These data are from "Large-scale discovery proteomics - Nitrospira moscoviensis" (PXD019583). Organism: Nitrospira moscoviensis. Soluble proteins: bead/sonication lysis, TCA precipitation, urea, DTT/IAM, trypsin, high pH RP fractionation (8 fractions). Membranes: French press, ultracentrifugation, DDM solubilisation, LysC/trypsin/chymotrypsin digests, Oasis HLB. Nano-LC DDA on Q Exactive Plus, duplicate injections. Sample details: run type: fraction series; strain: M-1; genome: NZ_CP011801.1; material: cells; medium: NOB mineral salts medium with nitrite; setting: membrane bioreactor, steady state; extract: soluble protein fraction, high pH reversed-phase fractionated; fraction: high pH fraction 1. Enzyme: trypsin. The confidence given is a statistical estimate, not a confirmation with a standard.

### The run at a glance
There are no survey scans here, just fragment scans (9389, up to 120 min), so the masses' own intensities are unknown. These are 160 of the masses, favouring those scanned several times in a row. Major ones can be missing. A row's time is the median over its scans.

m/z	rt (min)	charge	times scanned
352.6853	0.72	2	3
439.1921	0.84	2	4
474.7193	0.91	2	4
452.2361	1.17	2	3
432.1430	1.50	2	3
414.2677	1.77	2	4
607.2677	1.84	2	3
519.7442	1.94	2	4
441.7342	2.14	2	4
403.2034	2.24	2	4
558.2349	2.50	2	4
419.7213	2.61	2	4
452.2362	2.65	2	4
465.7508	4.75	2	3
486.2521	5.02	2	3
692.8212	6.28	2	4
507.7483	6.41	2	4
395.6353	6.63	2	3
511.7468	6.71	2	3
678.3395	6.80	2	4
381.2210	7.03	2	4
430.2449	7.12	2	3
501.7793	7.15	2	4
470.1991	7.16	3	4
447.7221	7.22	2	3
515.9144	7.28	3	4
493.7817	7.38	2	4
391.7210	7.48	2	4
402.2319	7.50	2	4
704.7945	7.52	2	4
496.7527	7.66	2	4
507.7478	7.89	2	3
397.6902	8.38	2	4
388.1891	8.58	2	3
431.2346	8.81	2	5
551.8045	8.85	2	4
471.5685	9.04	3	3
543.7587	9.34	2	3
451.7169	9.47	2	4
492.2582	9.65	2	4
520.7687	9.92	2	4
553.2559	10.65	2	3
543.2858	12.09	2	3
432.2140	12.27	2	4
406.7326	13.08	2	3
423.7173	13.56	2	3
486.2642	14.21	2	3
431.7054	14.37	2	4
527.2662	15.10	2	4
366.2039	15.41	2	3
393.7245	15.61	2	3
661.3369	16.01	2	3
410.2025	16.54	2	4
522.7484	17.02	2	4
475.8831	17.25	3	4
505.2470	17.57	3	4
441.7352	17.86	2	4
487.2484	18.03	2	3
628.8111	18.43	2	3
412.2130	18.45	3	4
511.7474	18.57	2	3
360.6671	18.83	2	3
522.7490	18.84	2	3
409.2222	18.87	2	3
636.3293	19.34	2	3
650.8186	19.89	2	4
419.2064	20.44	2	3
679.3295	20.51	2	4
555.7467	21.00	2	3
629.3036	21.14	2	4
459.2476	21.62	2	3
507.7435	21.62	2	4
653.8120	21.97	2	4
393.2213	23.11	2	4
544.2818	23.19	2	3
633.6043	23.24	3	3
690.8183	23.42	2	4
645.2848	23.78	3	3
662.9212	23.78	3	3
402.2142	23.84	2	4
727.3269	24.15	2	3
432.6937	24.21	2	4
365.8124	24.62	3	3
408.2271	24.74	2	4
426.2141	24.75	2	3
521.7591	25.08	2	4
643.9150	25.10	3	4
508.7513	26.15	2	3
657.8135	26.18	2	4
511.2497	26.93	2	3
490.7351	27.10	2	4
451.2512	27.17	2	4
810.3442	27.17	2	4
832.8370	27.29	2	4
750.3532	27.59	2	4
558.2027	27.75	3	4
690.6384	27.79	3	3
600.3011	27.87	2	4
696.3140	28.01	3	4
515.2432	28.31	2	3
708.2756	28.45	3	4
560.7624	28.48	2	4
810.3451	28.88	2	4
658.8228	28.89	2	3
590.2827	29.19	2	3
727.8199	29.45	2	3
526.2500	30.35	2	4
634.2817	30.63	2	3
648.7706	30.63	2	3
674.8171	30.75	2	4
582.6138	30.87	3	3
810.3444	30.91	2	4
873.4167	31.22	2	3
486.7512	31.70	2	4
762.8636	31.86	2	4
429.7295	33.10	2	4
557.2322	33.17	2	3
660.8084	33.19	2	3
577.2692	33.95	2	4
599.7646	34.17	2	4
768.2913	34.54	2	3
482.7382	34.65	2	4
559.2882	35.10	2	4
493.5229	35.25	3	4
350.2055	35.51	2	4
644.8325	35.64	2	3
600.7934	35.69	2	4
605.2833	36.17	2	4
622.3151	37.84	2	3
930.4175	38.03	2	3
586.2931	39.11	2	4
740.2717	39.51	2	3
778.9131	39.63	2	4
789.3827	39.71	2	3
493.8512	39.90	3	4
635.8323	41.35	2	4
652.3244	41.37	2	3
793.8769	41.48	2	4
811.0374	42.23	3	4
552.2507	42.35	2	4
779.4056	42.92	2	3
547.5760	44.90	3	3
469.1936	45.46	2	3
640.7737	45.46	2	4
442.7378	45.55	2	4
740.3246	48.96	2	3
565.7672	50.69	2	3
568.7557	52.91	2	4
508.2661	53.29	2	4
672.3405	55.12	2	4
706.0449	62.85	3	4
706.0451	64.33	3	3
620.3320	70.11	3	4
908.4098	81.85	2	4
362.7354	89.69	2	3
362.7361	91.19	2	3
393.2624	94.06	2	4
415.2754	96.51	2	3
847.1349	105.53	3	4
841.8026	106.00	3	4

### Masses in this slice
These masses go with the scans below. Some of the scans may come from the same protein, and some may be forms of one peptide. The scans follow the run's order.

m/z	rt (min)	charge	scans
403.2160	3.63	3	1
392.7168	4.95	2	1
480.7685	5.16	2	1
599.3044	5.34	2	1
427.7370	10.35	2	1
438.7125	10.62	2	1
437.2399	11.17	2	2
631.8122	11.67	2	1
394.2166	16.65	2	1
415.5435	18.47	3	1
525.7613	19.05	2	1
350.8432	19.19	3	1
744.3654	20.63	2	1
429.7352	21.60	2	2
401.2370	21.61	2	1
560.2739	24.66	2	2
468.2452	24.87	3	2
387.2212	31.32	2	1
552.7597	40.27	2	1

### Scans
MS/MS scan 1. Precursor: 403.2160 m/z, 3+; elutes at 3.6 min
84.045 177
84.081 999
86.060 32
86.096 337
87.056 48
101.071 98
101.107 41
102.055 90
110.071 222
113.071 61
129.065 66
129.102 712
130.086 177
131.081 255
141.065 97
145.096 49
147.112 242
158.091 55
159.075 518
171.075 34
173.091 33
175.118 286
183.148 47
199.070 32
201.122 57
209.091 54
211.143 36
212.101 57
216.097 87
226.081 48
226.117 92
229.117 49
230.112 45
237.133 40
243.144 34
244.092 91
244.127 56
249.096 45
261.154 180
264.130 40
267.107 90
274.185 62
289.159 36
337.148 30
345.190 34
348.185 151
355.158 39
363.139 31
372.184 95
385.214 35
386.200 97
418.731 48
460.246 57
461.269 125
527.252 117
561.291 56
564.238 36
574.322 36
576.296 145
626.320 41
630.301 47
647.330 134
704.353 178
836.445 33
Explained peaks:
| m/z | ion |
|---|---|
| 84.045 | imm E-H2O |
| 84.081 | imm K-NH3 |
| 86.096 | imm L/I |
| 87.056 | imm N |
| 101.107 | a1 |
| 102.055 | imm E |
| 110.071 | imm H |
| 113.071 | b2-H2O++ |
| 129.102 | y1-H2O |
| 130.086 | y1-NH3 |
| 131.081 | y2++ |
| 147.112 | y1 |
| 226.117 | b2-NH3 |
| 243.144 | b2 |
| 244.127 | y2-NH3 |
| 261.154 | y2 |
| 264.130 | y4++ |
| 355.158 | b3-NH3 |
| 372.184 | b3 |
| 418.731 | y7++ |
| 527.252 | y4 |
| 626.320 | y5 |
Peptide candidates:
* KNEPLVHENK (confidence 0.99)
Source protein: Type 2 DNA topoisomerase 6 subunit B (top6B, A0A0K2GCK6)
Further peaks fit a co-eluting peptide: TGADLSNK (2+, m/z 403.20): b2 159.075, b3 230.112, y3 348.185, y4 461.269, y5 576.296, y6 647.330, y7 704.353

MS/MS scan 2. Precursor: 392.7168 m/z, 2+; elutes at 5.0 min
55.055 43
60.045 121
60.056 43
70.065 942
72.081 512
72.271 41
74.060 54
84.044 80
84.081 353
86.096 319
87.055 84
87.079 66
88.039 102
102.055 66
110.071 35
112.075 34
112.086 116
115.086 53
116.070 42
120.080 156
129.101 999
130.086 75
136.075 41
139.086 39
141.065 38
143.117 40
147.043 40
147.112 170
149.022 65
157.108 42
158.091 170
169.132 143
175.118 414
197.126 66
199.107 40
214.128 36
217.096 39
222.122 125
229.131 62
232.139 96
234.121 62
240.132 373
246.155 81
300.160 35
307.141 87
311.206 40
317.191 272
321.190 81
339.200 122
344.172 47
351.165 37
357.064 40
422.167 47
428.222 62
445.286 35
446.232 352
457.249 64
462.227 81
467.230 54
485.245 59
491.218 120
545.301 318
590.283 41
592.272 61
Explained peaks:
| m/z | ion |
|---|---|
| 72.081 | imm V |
| 84.044 | a1 |
| 84.081 | imm K-NH3 |
| 102.055 | imm E |
| 112.086 | imm R-NH3 |
| 157.108 | y1-H2O |
| 158.091 | y1-NH3 |
| 175.118 | y1 |
| 222.122 | b2-H2O |
| 229.131 | y2-NH3 |
| 240.132 | b2 |
| 246.155 | y2 |
| 311.206 | a3 |
| 317.191 | y3 |
| 321.190 | b3-H2O |
| 339.200 | b3 |
| 428.222 | y4-H2O |
| 446.232 | y4 |
| 545.301 | y5 |
Peptide candidates:
* [Gln->pyro-Glu]-QKVEAAR (confidence 0.99)
Source protein: Putative Efflux transporter, membrane fusion protein (NITMOv2_4292, A0A0K2GIH5)

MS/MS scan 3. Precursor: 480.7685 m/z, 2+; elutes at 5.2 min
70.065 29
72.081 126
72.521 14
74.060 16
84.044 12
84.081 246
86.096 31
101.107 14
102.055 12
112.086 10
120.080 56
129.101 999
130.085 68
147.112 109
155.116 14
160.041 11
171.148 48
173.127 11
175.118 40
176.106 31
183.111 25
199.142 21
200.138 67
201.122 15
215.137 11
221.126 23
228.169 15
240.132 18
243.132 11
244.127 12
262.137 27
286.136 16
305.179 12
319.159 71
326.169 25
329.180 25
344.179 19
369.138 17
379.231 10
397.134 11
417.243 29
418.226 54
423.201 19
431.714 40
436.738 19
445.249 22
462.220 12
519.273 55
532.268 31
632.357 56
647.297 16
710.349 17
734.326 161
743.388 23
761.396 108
Explained peaks:
| m/z | ion |
|---|---|
| 72.081 | imm V |
| 74.060 | imm T |
| 84.044 | imm E-H2O |
| 84.081 | imm K-NH3 |
| 86.096 | imm L/I |
| 101.107 | imm K |
| 102.055 | imm E |
| 129.101 | y1-H2O |
| 130.085 | y1-NH3 |
| 147.112 | y1 |
| 183.111 | b2-NH3 |
| 200.138 | b2 |
| 244.127 | y2-H2O |
| 262.137 | y2 |
| 319.159 | y3 |
| 326.169 | internal ELT-H2O |
| 329.180 | b3 |
| 344.179 | internal ELT |
| 418.226 | y4 |
| 436.738 | y8-NH3++ |
| 445.249 | y8++ |
| 519.273 | y5 |
| 632.357 | y6 |
| 743.388 | y7-H2O |
| 761.396 | y7 |
Peptide candidates:
* AKELTVGDK (confidence 0.99)
Source protein: thioredoxin-dependent peroxiredoxin (bcp, A0A0K2GAH9)
Further peaks fit a co-eluting peptide: VKSDDLER (2+, m/z 481.25): y1 175.118, b2 228.169, y3 417.243, y4 532.268, y5 647.297, y6 734.326

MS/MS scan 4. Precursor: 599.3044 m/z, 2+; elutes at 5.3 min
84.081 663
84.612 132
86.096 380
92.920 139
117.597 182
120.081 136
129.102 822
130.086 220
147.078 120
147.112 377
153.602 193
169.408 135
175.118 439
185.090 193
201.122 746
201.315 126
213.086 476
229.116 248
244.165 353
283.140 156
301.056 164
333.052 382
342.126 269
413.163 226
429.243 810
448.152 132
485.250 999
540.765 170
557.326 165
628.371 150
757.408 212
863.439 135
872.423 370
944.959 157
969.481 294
Explained peaks:
| m/z | ion |
|---|---|
| 84.081 | imm K-NH3 |
| 129.102 | y1-H2O |
| 130.086 | y1-NH3 |
| 147.112 | y1 |
| 201.122 | a2 |
| 229.116 | b2 |
| 283.140 | internal PGQ |
| 342.126 | internal EPD |
| 413.163 | internal PDEA |
| 429.243 | y4 |
| 485.250 | y9++ |
| 540.765 | y10-H2O++ |
| 628.371 | y6 |
| 757.408 | y7 |
| 969.481 | y9 |
Peptide candidates:
* VEPDEAKPGQK (confidence 0.99)
Source protein: IPT/TIG domain-containing protein (NITMOv2_1097, A0A0K2G998)

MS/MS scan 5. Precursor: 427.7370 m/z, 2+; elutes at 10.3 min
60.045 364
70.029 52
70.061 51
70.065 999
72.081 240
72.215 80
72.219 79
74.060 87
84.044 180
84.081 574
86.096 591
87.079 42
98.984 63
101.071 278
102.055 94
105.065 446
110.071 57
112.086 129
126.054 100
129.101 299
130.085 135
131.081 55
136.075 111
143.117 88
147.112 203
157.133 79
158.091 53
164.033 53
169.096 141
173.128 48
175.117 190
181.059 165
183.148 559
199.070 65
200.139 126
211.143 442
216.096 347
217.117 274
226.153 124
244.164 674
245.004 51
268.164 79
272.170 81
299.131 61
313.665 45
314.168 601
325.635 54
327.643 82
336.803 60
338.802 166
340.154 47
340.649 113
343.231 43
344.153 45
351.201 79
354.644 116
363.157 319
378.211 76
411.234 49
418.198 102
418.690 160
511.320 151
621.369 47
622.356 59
Explained peaks:
| m/z | ion |
|---|---|
| 60.045 | a1 |
| 70.065 | imm P |
| 72.081 | imm V |
| 84.044 | imm Q-NH3 |
| 84.081 | imm K-NH3 |
| 101.071 | imm Q |
| 129.101 | y1-H2O |
| 130.085 | y1-NH3 |
| 147.112 | y1 |
| 199.070 | b2-NH3 |
| 216.096 | b2 |
| 226.153 | y2-H2O |
| 244.164 | y2 |
| 268.164 | internal PAV |
| 343.231 | y3 |
| 344.153 | b3 |
| 511.320 | y5 |
| 622.356 | y6-NH3 |
Peptide candidates:
* SQQPAVPK (confidence 0.99)
Source protein: Type 2 DNA topoisomerase 6 subunit B (top6B, A0A0K2GCK6)

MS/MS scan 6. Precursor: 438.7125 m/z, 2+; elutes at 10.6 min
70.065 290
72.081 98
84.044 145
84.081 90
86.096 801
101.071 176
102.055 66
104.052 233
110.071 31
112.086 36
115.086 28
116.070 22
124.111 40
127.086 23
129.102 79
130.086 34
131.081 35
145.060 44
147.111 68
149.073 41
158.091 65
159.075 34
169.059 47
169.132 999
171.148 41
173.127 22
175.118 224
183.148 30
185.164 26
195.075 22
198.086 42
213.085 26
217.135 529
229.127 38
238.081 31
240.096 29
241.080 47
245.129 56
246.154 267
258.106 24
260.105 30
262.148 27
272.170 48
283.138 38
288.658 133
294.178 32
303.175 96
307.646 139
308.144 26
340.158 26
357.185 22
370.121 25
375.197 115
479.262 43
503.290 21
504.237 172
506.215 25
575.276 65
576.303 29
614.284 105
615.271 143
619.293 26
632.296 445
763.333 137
Explained peaks:
| m/z | ion |
|---|---|
| 84.044 | imm E-H2O |
| 86.096 | imm L/I |
| 101.071 | imm Q |
| 102.055 | imm E |
| 104.052 | imm M |
| 112.086 | imm R-NH3 |
| 158.091 | y1-NH3 |
| 175.118 | y1 |
| 217.135 | a2 |
| 229.127 | y2-NH3 |
| 240.096 | internal QE-H2O |
| 245.129 | b2 |
| 246.154 | y2 |
| 258.106 | internal QE |
| 260.105 | internal MQ |
| 307.646 | y5-H2O++ |
| 357.185 | y3-H2O |
| 375.197 | y3 |
| 504.237 | y4 |
| 614.284 | y5-H2O |
| 615.271 | y5-NH3 |
| 632.296 | y5 |
| 763.333 | y6 |
Peptide candidates:
* LMQEEAR (confidence 0.99)
Source protein: 1-deoxy-D-xylulose 5-phosphate reductoisomerase (dxr, A0A0K2GA35)

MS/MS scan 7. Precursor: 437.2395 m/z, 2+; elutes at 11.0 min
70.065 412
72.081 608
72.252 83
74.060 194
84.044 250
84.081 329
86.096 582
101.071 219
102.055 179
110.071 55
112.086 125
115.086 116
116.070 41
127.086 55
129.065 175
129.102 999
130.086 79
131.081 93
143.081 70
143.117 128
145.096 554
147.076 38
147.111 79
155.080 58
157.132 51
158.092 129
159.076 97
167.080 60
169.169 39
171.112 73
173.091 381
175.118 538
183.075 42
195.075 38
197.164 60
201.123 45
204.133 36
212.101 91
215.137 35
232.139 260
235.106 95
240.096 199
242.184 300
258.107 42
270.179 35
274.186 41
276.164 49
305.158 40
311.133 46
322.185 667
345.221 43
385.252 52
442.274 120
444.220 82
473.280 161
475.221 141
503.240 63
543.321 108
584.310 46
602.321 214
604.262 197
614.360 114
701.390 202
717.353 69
Explained peaks:
| m/z | ion |
|---|---|
| 72.081 | imm V |
| 74.060 | a1 |
| 84.044 | imm E-H2O |
| 101.071 | imm Q |
| 102.055 | imm E |
| 112.086 | imm R-NH3 |
| 145.096 | a2 |
| 155.080 | b2-H2O |
| 158.092 | y1-NH3 |
| 173.091 | b2 |
| 175.118 | y1 |
| 274.186 | y2 |
| 345.221 | y3 |
| 473.280 | y4 |
| 584.310 | y5-H2O |
| 602.321 | y5 |
| 701.390 | y6 |
Peptide candidates:
* TAVEQAVR (confidence 0.99)
Source protein: 3-oxoacyl-[acyl-carrier-protein] reductase FabG (fabG, A0A0K2G7G5)

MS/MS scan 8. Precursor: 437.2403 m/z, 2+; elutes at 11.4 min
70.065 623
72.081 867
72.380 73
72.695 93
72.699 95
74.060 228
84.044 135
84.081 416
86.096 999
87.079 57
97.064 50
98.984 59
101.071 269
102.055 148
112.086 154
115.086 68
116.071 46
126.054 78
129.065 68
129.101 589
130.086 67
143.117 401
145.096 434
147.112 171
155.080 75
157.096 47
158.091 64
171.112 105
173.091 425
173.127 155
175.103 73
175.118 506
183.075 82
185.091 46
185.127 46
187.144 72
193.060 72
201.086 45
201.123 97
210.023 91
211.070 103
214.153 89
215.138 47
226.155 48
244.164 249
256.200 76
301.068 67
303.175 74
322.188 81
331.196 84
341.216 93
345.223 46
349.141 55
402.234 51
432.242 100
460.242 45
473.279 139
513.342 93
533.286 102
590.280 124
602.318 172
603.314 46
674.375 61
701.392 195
Same precursor as scan 7 and at about the same time. The peaks in common include scan 7's b2, y1, y3, y4, y5 and y6.
Explained peaks:
| m/z | ion |
|---|---|
| 72.081 | imm V |
| 74.060 | a1 |
| 84.044 | imm E-H2O |
| 101.071 | imm Q |
| 102.055 | imm E |
| 112.086 | imm R-NH3 |
| 145.096 | a2 |
| 155.080 | b2-H2O |
| 158.091 | y1-NH3 |
| 173.091 | b2 |
| 175.118 | y1 |
| 244.164 | a3 |
| 345.223 | y3 |
| 473.279 | y4 |
| 602.318 | y5 |
| 701.392 | y6 |
Peptide candidates:
* TAVEQAVR (confidence 0.99)
Source protein: 3-oxoacyl-[acyl-carrier-protein] reductase FabG (fabG, A0A0K2G7G5)

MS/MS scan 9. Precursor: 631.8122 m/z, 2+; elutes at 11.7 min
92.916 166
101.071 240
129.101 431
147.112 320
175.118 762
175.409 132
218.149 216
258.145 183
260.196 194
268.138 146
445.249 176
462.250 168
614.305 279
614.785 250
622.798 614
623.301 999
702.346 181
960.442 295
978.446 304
Explained peaks:
| m/z | ion |
|---|---|
| 101.071 | a1 |
| 175.118 | y1 |
| 268.138 | b2-NH3 |
| 445.249 | y4 |
| 622.798 | p-H2O++ |
| 623.301 | p-NH3++ |
| 702.346 | y6 |
| 960.442 | b8 |
| 978.446 | y8 |
Peptide candidates:
* QRFEEQAAQR (confidence 0.99)
Source protein: Lysine--tRNA ligase (lysU, A0A0K2GCL3)

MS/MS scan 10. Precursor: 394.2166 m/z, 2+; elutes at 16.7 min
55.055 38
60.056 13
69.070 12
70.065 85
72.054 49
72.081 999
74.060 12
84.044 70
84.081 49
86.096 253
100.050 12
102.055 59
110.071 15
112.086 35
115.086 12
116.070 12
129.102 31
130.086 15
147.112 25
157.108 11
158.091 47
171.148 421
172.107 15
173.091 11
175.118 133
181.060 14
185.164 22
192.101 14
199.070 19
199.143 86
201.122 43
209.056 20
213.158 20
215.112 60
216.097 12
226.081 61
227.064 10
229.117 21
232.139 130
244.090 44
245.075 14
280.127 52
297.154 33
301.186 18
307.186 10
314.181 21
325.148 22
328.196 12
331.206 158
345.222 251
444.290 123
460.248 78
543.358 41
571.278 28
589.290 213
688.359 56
Explained peaks:
| m/z | ion |
|---|---|
| 72.081 | imm V |
| 84.044 | imm E-H2O |
| 86.096 | imm L/I |
| 102.055 | imm E |
| 112.086 | imm R-NH3 |
| 157.108 | y1-H2O |
| 158.091 | y1-NH3 |
| 171.148 | a2 |
| 175.118 | y1 |
| 199.143 | b2 |
| 201.122 | internal VE-CO |
| 215.112 | y2-NH3 |
| 227.064 | internal ED-H2O |
| 229.117 | internal VE |
| 232.139 | y2 |
| 245.075 | internal ED |
| 328.196 | y3-NH3 |
| 345.222 | y3 |
| 460.248 | y4 |
| 571.278 | y5-H2O |
| 589.290 | y5 |
| 688.359 | y6 |
Peptide candidates:
* VVEDIGR (confidence 0.99)
Source protein: 3-oxoacyl-[acyl-carrier-protein] reductase FabG (fabG, A0A0K2G7G5)

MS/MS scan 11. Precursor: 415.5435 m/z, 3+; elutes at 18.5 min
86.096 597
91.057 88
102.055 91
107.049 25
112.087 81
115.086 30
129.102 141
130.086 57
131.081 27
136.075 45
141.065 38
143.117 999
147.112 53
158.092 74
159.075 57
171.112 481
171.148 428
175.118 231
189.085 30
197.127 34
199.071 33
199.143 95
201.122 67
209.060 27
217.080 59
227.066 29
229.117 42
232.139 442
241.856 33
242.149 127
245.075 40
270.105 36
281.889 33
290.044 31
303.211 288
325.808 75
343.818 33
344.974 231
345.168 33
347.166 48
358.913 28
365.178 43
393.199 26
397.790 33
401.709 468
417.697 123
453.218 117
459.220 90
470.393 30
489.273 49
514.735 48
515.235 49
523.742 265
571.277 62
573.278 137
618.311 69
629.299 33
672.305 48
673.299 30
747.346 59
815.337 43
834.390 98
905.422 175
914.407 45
Relative to scan 10, the neutral mass is about 457.19 Da heavier. Recurring here: scan 10's b2, y1 and y2.
Explained peaks:
| m/z | ion |
|---|---|
| 86.096 | imm L/I |
| 102.055 | imm E |
| 112.087 | imm R-NH3 |
| 143.117 | internal IG-CO |
| 158.092 | y1-NH3 |
| 171.112 | internal IG |
| 171.148 | a2 |
| 175.118 | y1 |
| 199.143 | b2 |
| 201.122 | internal VE-CO |
| 217.080 | internal ED-CO |
| 227.066 | internal ED-H2O |
| 229.117 | internal VE |
| 232.139 | y2 |
| 245.075 | internal ED |
| 345.168 | y6++ |
| 347.166 | y3 |
| 393.199 | y7-NH3++ |
| 401.709 | y7++ |
| 459.220 | y8++ |
| 514.735 | y9-H2O++ |
| 515.235 | y9-NH3++ |
| 523.742 | y9++ |
| 573.278 | y10++ |
| 672.305 | y6-NH3 |
Peptide candidates:
* VVEDIGREN[Deamidated]GR (confidence 0.99)
Source protein: 3-oxoacyl-[acyl-carrier-protein] reductase FabG (fabG, A0A0K2G7G5)

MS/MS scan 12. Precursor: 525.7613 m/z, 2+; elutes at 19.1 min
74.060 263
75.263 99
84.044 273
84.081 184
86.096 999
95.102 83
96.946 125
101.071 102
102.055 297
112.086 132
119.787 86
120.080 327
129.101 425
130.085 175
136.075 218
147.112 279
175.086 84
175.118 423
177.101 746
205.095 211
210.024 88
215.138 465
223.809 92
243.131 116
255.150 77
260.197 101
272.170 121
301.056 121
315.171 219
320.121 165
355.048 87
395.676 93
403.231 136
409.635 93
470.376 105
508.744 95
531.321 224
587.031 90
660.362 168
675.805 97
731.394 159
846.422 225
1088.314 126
Explained peaks:
| m/z | ion |
|---|---|
| 84.044 | imm E-H2O |
| 84.081 | imm K-NH3 |
| 102.055 | imm E |
| 112.086 | imm R-NH3 |
| 120.080 | imm F |
| 175.118 | y1 |
| 177.101 | a2 |
| 205.095 | b2 |
| 320.121 | b3 |
| 403.231 | y3 |
| 531.321 | y4 |
| 660.362 | y5 |
| 731.394 | y6 |
| 846.422 | y7 |
Peptide candidates:
* GFDAEKVER (confidence 0.99)
Source protein: IPT/TIG domain-containing protein (NITMOv2_1097, A0A0K2G998)

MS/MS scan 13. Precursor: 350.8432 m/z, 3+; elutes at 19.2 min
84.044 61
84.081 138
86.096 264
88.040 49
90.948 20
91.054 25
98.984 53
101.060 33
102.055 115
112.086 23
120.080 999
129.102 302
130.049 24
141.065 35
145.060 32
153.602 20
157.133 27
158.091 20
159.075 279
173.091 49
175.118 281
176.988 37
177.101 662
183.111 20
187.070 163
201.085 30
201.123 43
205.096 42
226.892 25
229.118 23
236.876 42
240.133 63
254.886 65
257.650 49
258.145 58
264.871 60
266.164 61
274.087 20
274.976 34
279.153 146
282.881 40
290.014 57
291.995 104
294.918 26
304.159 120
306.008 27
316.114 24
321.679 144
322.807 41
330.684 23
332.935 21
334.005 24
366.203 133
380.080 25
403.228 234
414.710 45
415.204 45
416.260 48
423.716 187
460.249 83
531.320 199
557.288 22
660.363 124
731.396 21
The same neutral mass as scan 12, at another charge and at about the same time. Shared peaks include scan 12's b2, y1, y3, y4, y5 and y6.
Explained peaks:
| m/z | ion |
|---|---|
| 84.044 | imm E-H2O |
| 84.081 | imm K-NH3 |
| 88.040 | imm D |
| 102.055 | imm E |
| 112.086 | imm R-NH3 |
| 120.080 | imm F |
| 158.091 | y1-NH3 |
| 159.075 | internal DA-CO |
| 173.091 | internal AE-CO |
| 175.118 | y1 |
| 177.101 | a2 |
| 187.070 | internal DA |
| 201.085 | internal AE |
| 201.123 | internal VE-CO |
| 205.096 | b2 |
| 229.118 | internal VE |
| 240.133 | internal EK-H2O |
| 257.650 | y4-NH3++ |
| 258.145 | internal EK |
| 266.164 | y4++ |
| 304.159 | y2 |
| 316.114 | internal DAE |
| 321.679 | y5-H2O++ |
| 330.684 | y5++ |
| 366.203 | y6++ |
| 403.228 | y3 |
| 414.710 | y7-H2O++ |
| 415.204 | y7-NH3++ |
| 423.716 | y7++ |
| 531.320 | y4 |
| 660.363 | y5 |
| 731.396 | y6 |
Peptide candidates:
* GFDAEKVER (confidence 0.99)
Source protein: IPT/TIG domain-containing protein (NITMOv2_1097, A0A0K2G998)

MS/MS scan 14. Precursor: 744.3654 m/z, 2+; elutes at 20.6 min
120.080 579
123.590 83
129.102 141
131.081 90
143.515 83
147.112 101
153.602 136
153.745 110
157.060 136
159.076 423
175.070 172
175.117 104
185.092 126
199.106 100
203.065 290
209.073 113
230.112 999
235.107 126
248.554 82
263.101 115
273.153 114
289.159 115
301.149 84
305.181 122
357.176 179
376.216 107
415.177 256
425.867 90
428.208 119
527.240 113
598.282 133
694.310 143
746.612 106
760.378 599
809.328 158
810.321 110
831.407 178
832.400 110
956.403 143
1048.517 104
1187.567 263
Explained peaks:
| m/z | ion |
|---|---|
| 129.102 | y1-H2O |
| 131.081 | a2 |
| 147.112 | y1 |
| 159.076 | b2 |
| 230.112 | b3 |
| 273.153 | a4 |
| 301.149 | b4 |
| 305.181 | y3 |
| 357.176 | internal APTS |
| 376.216 | y4 |
| 428.208 | internal PTSAA |
| 527.240 | internal PATDAA |
| 760.378 | y8 |
| 831.407 | y9 |
| 1187.567 | y13 |
Peptide candidates:
* SAAAPTSAAPATDAASK (confidence 0.99)
Source protein: Type 2 DNA topoisomerase 6 subunit B (top6B, A0A0K2GCK6)

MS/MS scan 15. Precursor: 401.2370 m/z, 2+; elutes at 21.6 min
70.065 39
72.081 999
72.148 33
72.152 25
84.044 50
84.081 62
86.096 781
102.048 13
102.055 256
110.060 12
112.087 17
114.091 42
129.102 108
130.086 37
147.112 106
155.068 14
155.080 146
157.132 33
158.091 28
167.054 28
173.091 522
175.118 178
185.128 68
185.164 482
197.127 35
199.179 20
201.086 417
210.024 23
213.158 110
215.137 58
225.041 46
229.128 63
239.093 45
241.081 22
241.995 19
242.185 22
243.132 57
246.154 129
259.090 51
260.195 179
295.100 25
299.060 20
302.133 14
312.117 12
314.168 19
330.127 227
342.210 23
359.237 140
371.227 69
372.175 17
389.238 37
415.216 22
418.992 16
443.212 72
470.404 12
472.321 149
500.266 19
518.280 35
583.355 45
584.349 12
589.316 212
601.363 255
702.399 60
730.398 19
Explained peaks:
| m/z | ion |
|---|---|
| 72.081 | imm V |
| 84.044 | imm E-H2O |
| 84.081 | imm K-NH3 |
| 86.096 | imm L/I |
| 102.055 | imm E |
| 129.102 | y1-H2O |
| 130.086 | y1-NH3 |
| 147.112 | y1 |
| 157.132 | internal LA-CO |
| 173.091 | internal AE-CO |
| 185.128 | internal LA |
| 185.164 | a2 |
| 201.086 | internal AE |
| 213.158 | b2 |
| 215.137 | internal EI-CO |
| 241.081 | internal EE-H2O |
| 242.185 | y2-H2O |
| 243.132 | internal EI |
| 259.090 | internal EE |
| 260.195 | y2 |
| 312.117 | internal AEE-H2O |
| 314.168 | internal LAE |
| 330.127 | internal AEE |
| 371.227 | y3-H2O |
| 372.175 | internal EEI |
| 389.238 | y3 |
| 443.212 | internal LAEE |
| 500.266 | y4-H2O |
| 518.280 | y4 |
| 589.316 | y5 |
| 702.399 | y6 |
Peptide candidates:
* VLAEEIK (confidence 0.99)
Source protein: Cytochrome c-552/4 domain-containing protein (NITMOv2_3615, A0A0K2GHB7)

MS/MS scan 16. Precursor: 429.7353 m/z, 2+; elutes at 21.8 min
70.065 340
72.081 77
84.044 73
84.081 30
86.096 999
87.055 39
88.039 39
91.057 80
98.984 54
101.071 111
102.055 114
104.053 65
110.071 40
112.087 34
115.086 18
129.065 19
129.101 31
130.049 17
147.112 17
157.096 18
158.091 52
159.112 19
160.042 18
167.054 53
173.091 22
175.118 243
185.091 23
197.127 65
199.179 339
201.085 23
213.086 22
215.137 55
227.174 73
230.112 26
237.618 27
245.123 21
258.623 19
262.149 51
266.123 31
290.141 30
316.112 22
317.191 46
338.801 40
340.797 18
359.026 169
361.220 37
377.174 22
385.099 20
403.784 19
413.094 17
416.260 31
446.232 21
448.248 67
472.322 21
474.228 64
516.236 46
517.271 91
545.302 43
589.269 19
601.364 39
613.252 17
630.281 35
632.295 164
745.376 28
Explained peaks:
| m/z | ion |
|---|---|
| 84.044 | imm E-H2O |
| 86.096 | imm L/I |
| 88.039 | imm D |
| 102.055 | imm E |
| 112.087 | imm R-NH3 |
| 158.091 | y1-NH3 |
| 173.091 | internal AE-CO |
| 175.118 | y1 |
| 199.179 | a2 |
| 201.085 | internal AE |
| 227.174 | b2 |
| 316.112 | internal DAE |
| 317.191 | y3 |
| 446.232 | y4 |
| 517.271 | y5 |
| 632.295 | y6 |
| 745.376 | y7 |
Peptide candidates:
* LLDAEAAR (confidence 0.99)
Source protein: Putative Efflux transporter, membrane fusion protein (NITMOv2_4292, A0A0K2GIH5)

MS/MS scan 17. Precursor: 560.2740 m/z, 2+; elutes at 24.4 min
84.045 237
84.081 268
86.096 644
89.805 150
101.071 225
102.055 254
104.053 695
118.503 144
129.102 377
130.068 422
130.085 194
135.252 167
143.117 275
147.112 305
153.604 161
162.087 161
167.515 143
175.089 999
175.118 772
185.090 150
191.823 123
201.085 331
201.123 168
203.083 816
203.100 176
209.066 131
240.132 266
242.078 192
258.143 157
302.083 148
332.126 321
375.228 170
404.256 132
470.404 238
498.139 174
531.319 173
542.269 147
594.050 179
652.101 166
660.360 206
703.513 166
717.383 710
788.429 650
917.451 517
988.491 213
Explained peaks:
| m/z | ion |
|---|---|
| 84.045 | imm E-H2O |
| 102.055 | imm E |
| 104.053 | imm M |
| 175.089 | a2 |
| 175.118 | y1 |
| 201.085 | internal AE |
| 201.123 | internal TV |
| 203.083 | b2 |
| 332.126 | b3 |
| 375.228 | y3 |
| 660.360 | y6 |
| 717.383 | y7 |
| 788.429 | y8 |
| 917.451 | y9 |
| 988.491 | y10 |
Peptide candidates:
* MAEAGVGETVR (confidence 0.99)
Source protein: Putative Efflux transporter, membrane fusion protein (NITMOv2_4292, A0A0K2GIH5)

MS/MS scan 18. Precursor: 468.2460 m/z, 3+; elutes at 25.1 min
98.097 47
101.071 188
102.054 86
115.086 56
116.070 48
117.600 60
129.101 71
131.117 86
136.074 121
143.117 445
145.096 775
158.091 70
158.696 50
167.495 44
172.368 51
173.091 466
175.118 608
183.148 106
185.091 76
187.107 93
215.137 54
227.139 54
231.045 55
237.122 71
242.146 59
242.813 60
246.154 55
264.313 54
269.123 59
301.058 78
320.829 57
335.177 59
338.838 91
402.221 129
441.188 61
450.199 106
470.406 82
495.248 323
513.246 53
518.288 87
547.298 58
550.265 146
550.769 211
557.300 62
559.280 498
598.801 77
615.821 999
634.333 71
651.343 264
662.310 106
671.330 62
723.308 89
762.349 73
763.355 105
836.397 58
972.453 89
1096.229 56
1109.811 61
Explained peaks:
| m/z | ion |
|---|---|
| 101.071 | imm Q |
| 102.054 | imm E |
| 145.096 | a2 |
| 158.091 | y1-NH3 |
| 173.091 | b2 |
| 175.118 | y1 |
| 215.137 | internal TL |
| 242.146 | internal LQ |
| 402.221 | y6++ |
| 495.248 | y8++ |
| 518.288 | y4 |
| 550.769 | y9-NH3++ |
| 559.280 | y9++ |
| 615.821 | y10++ |
| 651.343 | y11++ |
Peptide candidates:
* TALQGERETLER (confidence 0.99)
Source protein: Co-chaperone protein HscB (Hsc20) (hscB, A0A0K2GIA3)

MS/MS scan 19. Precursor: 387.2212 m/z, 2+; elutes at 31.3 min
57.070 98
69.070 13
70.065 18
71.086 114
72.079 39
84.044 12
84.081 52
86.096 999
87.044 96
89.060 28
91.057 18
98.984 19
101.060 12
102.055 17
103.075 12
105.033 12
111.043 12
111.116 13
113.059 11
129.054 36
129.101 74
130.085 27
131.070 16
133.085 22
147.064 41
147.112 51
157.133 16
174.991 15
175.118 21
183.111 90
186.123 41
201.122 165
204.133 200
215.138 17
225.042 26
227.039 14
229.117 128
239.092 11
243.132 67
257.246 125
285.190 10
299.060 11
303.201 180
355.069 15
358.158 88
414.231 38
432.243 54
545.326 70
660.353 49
Explained peaks:
| m/z | ion |
|---|---|
| 72.079 | imm V |
| 84.044 | imm E-H2O |
| 84.081 | imm K-NH3 |
| 86.096 | imm L/I |
| 102.055 | imm E |
| 129.101 | y1-H2O |
| 130.085 | y1-NH3 |
| 147.112 | y1 |
| 186.123 | y2-H2O |
| 201.122 | a2 |
| 204.133 | y2 |
| 215.138 | internal IE-CO |
| 229.117 | b2 |
| 243.132 | internal IE |
| 285.190 | y3-H2O |
| 303.201 | y3 |
| 358.158 | internal DIE |
| 414.231 | y4-H2O |
| 432.243 | y4 |
| 545.326 | y5 |
| 660.353 | y6 |
Peptide candidates:
* LDIEVGK (confidence 0.99)
Source protein: Cytochrome c-552/4 domain-containing protein (NITMOv2_3615, A0A0K2GHB7)

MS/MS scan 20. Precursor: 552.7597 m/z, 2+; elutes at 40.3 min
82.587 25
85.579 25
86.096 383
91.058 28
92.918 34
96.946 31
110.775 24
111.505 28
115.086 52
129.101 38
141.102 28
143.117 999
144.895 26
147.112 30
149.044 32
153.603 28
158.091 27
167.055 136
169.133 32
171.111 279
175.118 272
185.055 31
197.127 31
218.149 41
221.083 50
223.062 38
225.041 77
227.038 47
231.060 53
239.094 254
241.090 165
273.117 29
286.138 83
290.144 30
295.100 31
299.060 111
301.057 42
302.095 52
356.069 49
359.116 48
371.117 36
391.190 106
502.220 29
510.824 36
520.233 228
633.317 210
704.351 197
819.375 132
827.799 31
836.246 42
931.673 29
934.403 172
Explained peaks:
| m/z | ion |
|---|---|
| 86.096 | imm L/I |
| 143.117 | a2 |
| 158.091 | y1-NH3 |
| 171.111 | b2 |
| 175.118 | y1 |
| 231.060 | internal DD |
| 273.117 | y2-NH3 |
| 286.138 | b3 |
| 290.144 | y2 |
| 302.095 | internal DDA |
| 391.190 | y3 |
| 502.220 | y4-H2O |
| 520.233 | y4 |
| 633.317 | y5 |
| 704.351 | y6 |
| 819.375 | y7 |
| 934.403 | y8 |
Peptide candidates:
* GLDDALETDR (confidence 0.99)
Source protein: 1-deoxy-D-xylulose 5-phosphate reductoisomerase (dxr, A0A0K2GA35)

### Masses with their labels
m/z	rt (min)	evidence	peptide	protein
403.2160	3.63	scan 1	KNEPLVHENK	top6B
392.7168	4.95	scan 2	[Gln->pyro-Glu]-QKVEAAR	Putative Efflux transporter, membrane fusion protein (A0A0K2GIH5)
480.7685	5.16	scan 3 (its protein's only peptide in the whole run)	AKELTVGDK	bcp (rests on one peptide)
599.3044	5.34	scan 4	VEPDEAKPGQK	IPT/TIG domain-containing protein (A0A0K2G998)
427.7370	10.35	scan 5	SQQPAVPK	top6B
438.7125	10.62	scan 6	LMQEEAR	dxr
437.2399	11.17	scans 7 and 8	TAVEQAVR	fabG
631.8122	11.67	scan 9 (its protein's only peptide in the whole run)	QRFEEQAAQR	lysU (rests on one peptide)
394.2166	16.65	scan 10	VVEDIGR	fabG
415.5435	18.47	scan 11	VVEDIGREN[Deamidated]GR	fabG
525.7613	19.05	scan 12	GFDAEKVER	IPT/TIG domain-containing protein (A0A0K2G998)
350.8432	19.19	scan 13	GFDAEKVER	IPT/TIG domain-containing protein (A0A0K2G998)
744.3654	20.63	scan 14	SAAAPTSAAPATDAASK	top6B
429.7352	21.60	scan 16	LLDAEAAR	Putative Efflux transporter, membrane fusion protein (A0A0K2GIH5)
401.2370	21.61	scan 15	VLAEEIK	Cytochrome c-552/4 domain-containing protein (A0A0K2GHB7)
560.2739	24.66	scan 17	MAEAGVGETVR	Putative Efflux transporter, membrane fusion protein (A0A0K2GIH5)
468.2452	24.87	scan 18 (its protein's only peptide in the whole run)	TALQGERETLER	hscB (rests on one peptide)
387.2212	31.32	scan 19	LDIEVGK	Cytochrome c-552/4 domain-containing protein (A0A0K2GHB7)
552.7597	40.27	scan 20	GLDDALETDR	dxr

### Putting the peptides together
- Scans 1, 5 and 14: 3 peptides of Type 2 DNA topoisomerase 6 subunit B (top6B, A0A0K2GCK6). These scans cover residues 13-29, 199-208 and 414-421 of its 681 residues.
- Scans 2, 16 and 17: 3 peptides of Putative Efflux transporter, membrane fusion protein (NITMOv2_4292, A0A0K2GIH5). These scans cover residues 192-198, 271-278 and 322-332 of its 478 residues.
- Scans 4, 12 and 13: 2 peptides of IPT/TIG domain-containing protein (NITMOv2_1097, A0A0K2G998). These scans cover residues 54-62 and 77-87 of its 157 residues.
- Scans 6 and 20: 2 peptides of 1-deoxy-D-xylulose 5-phosphate reductoisomerase (dxr, A0A0K2GA35). These scans cover residues 132-138 and 362-371 of its 386 residues.
- Scans 7, 8, 10 and 11: 3 peptides of 3-oxoacyl-[acyl-carrier-protein] reductase FabG (fabG, A0A0K2G7G5). These scans cover residues 46-56 and 72-79 of its 251 residues.
- Scans 15 and 19: 2 peptides of Cytochrome c-552/4 domain-containing protein (NITMOv2_3615, A0A0K2GHB7). These scans cover residues 291-297 and 340-346 of its 441 residues.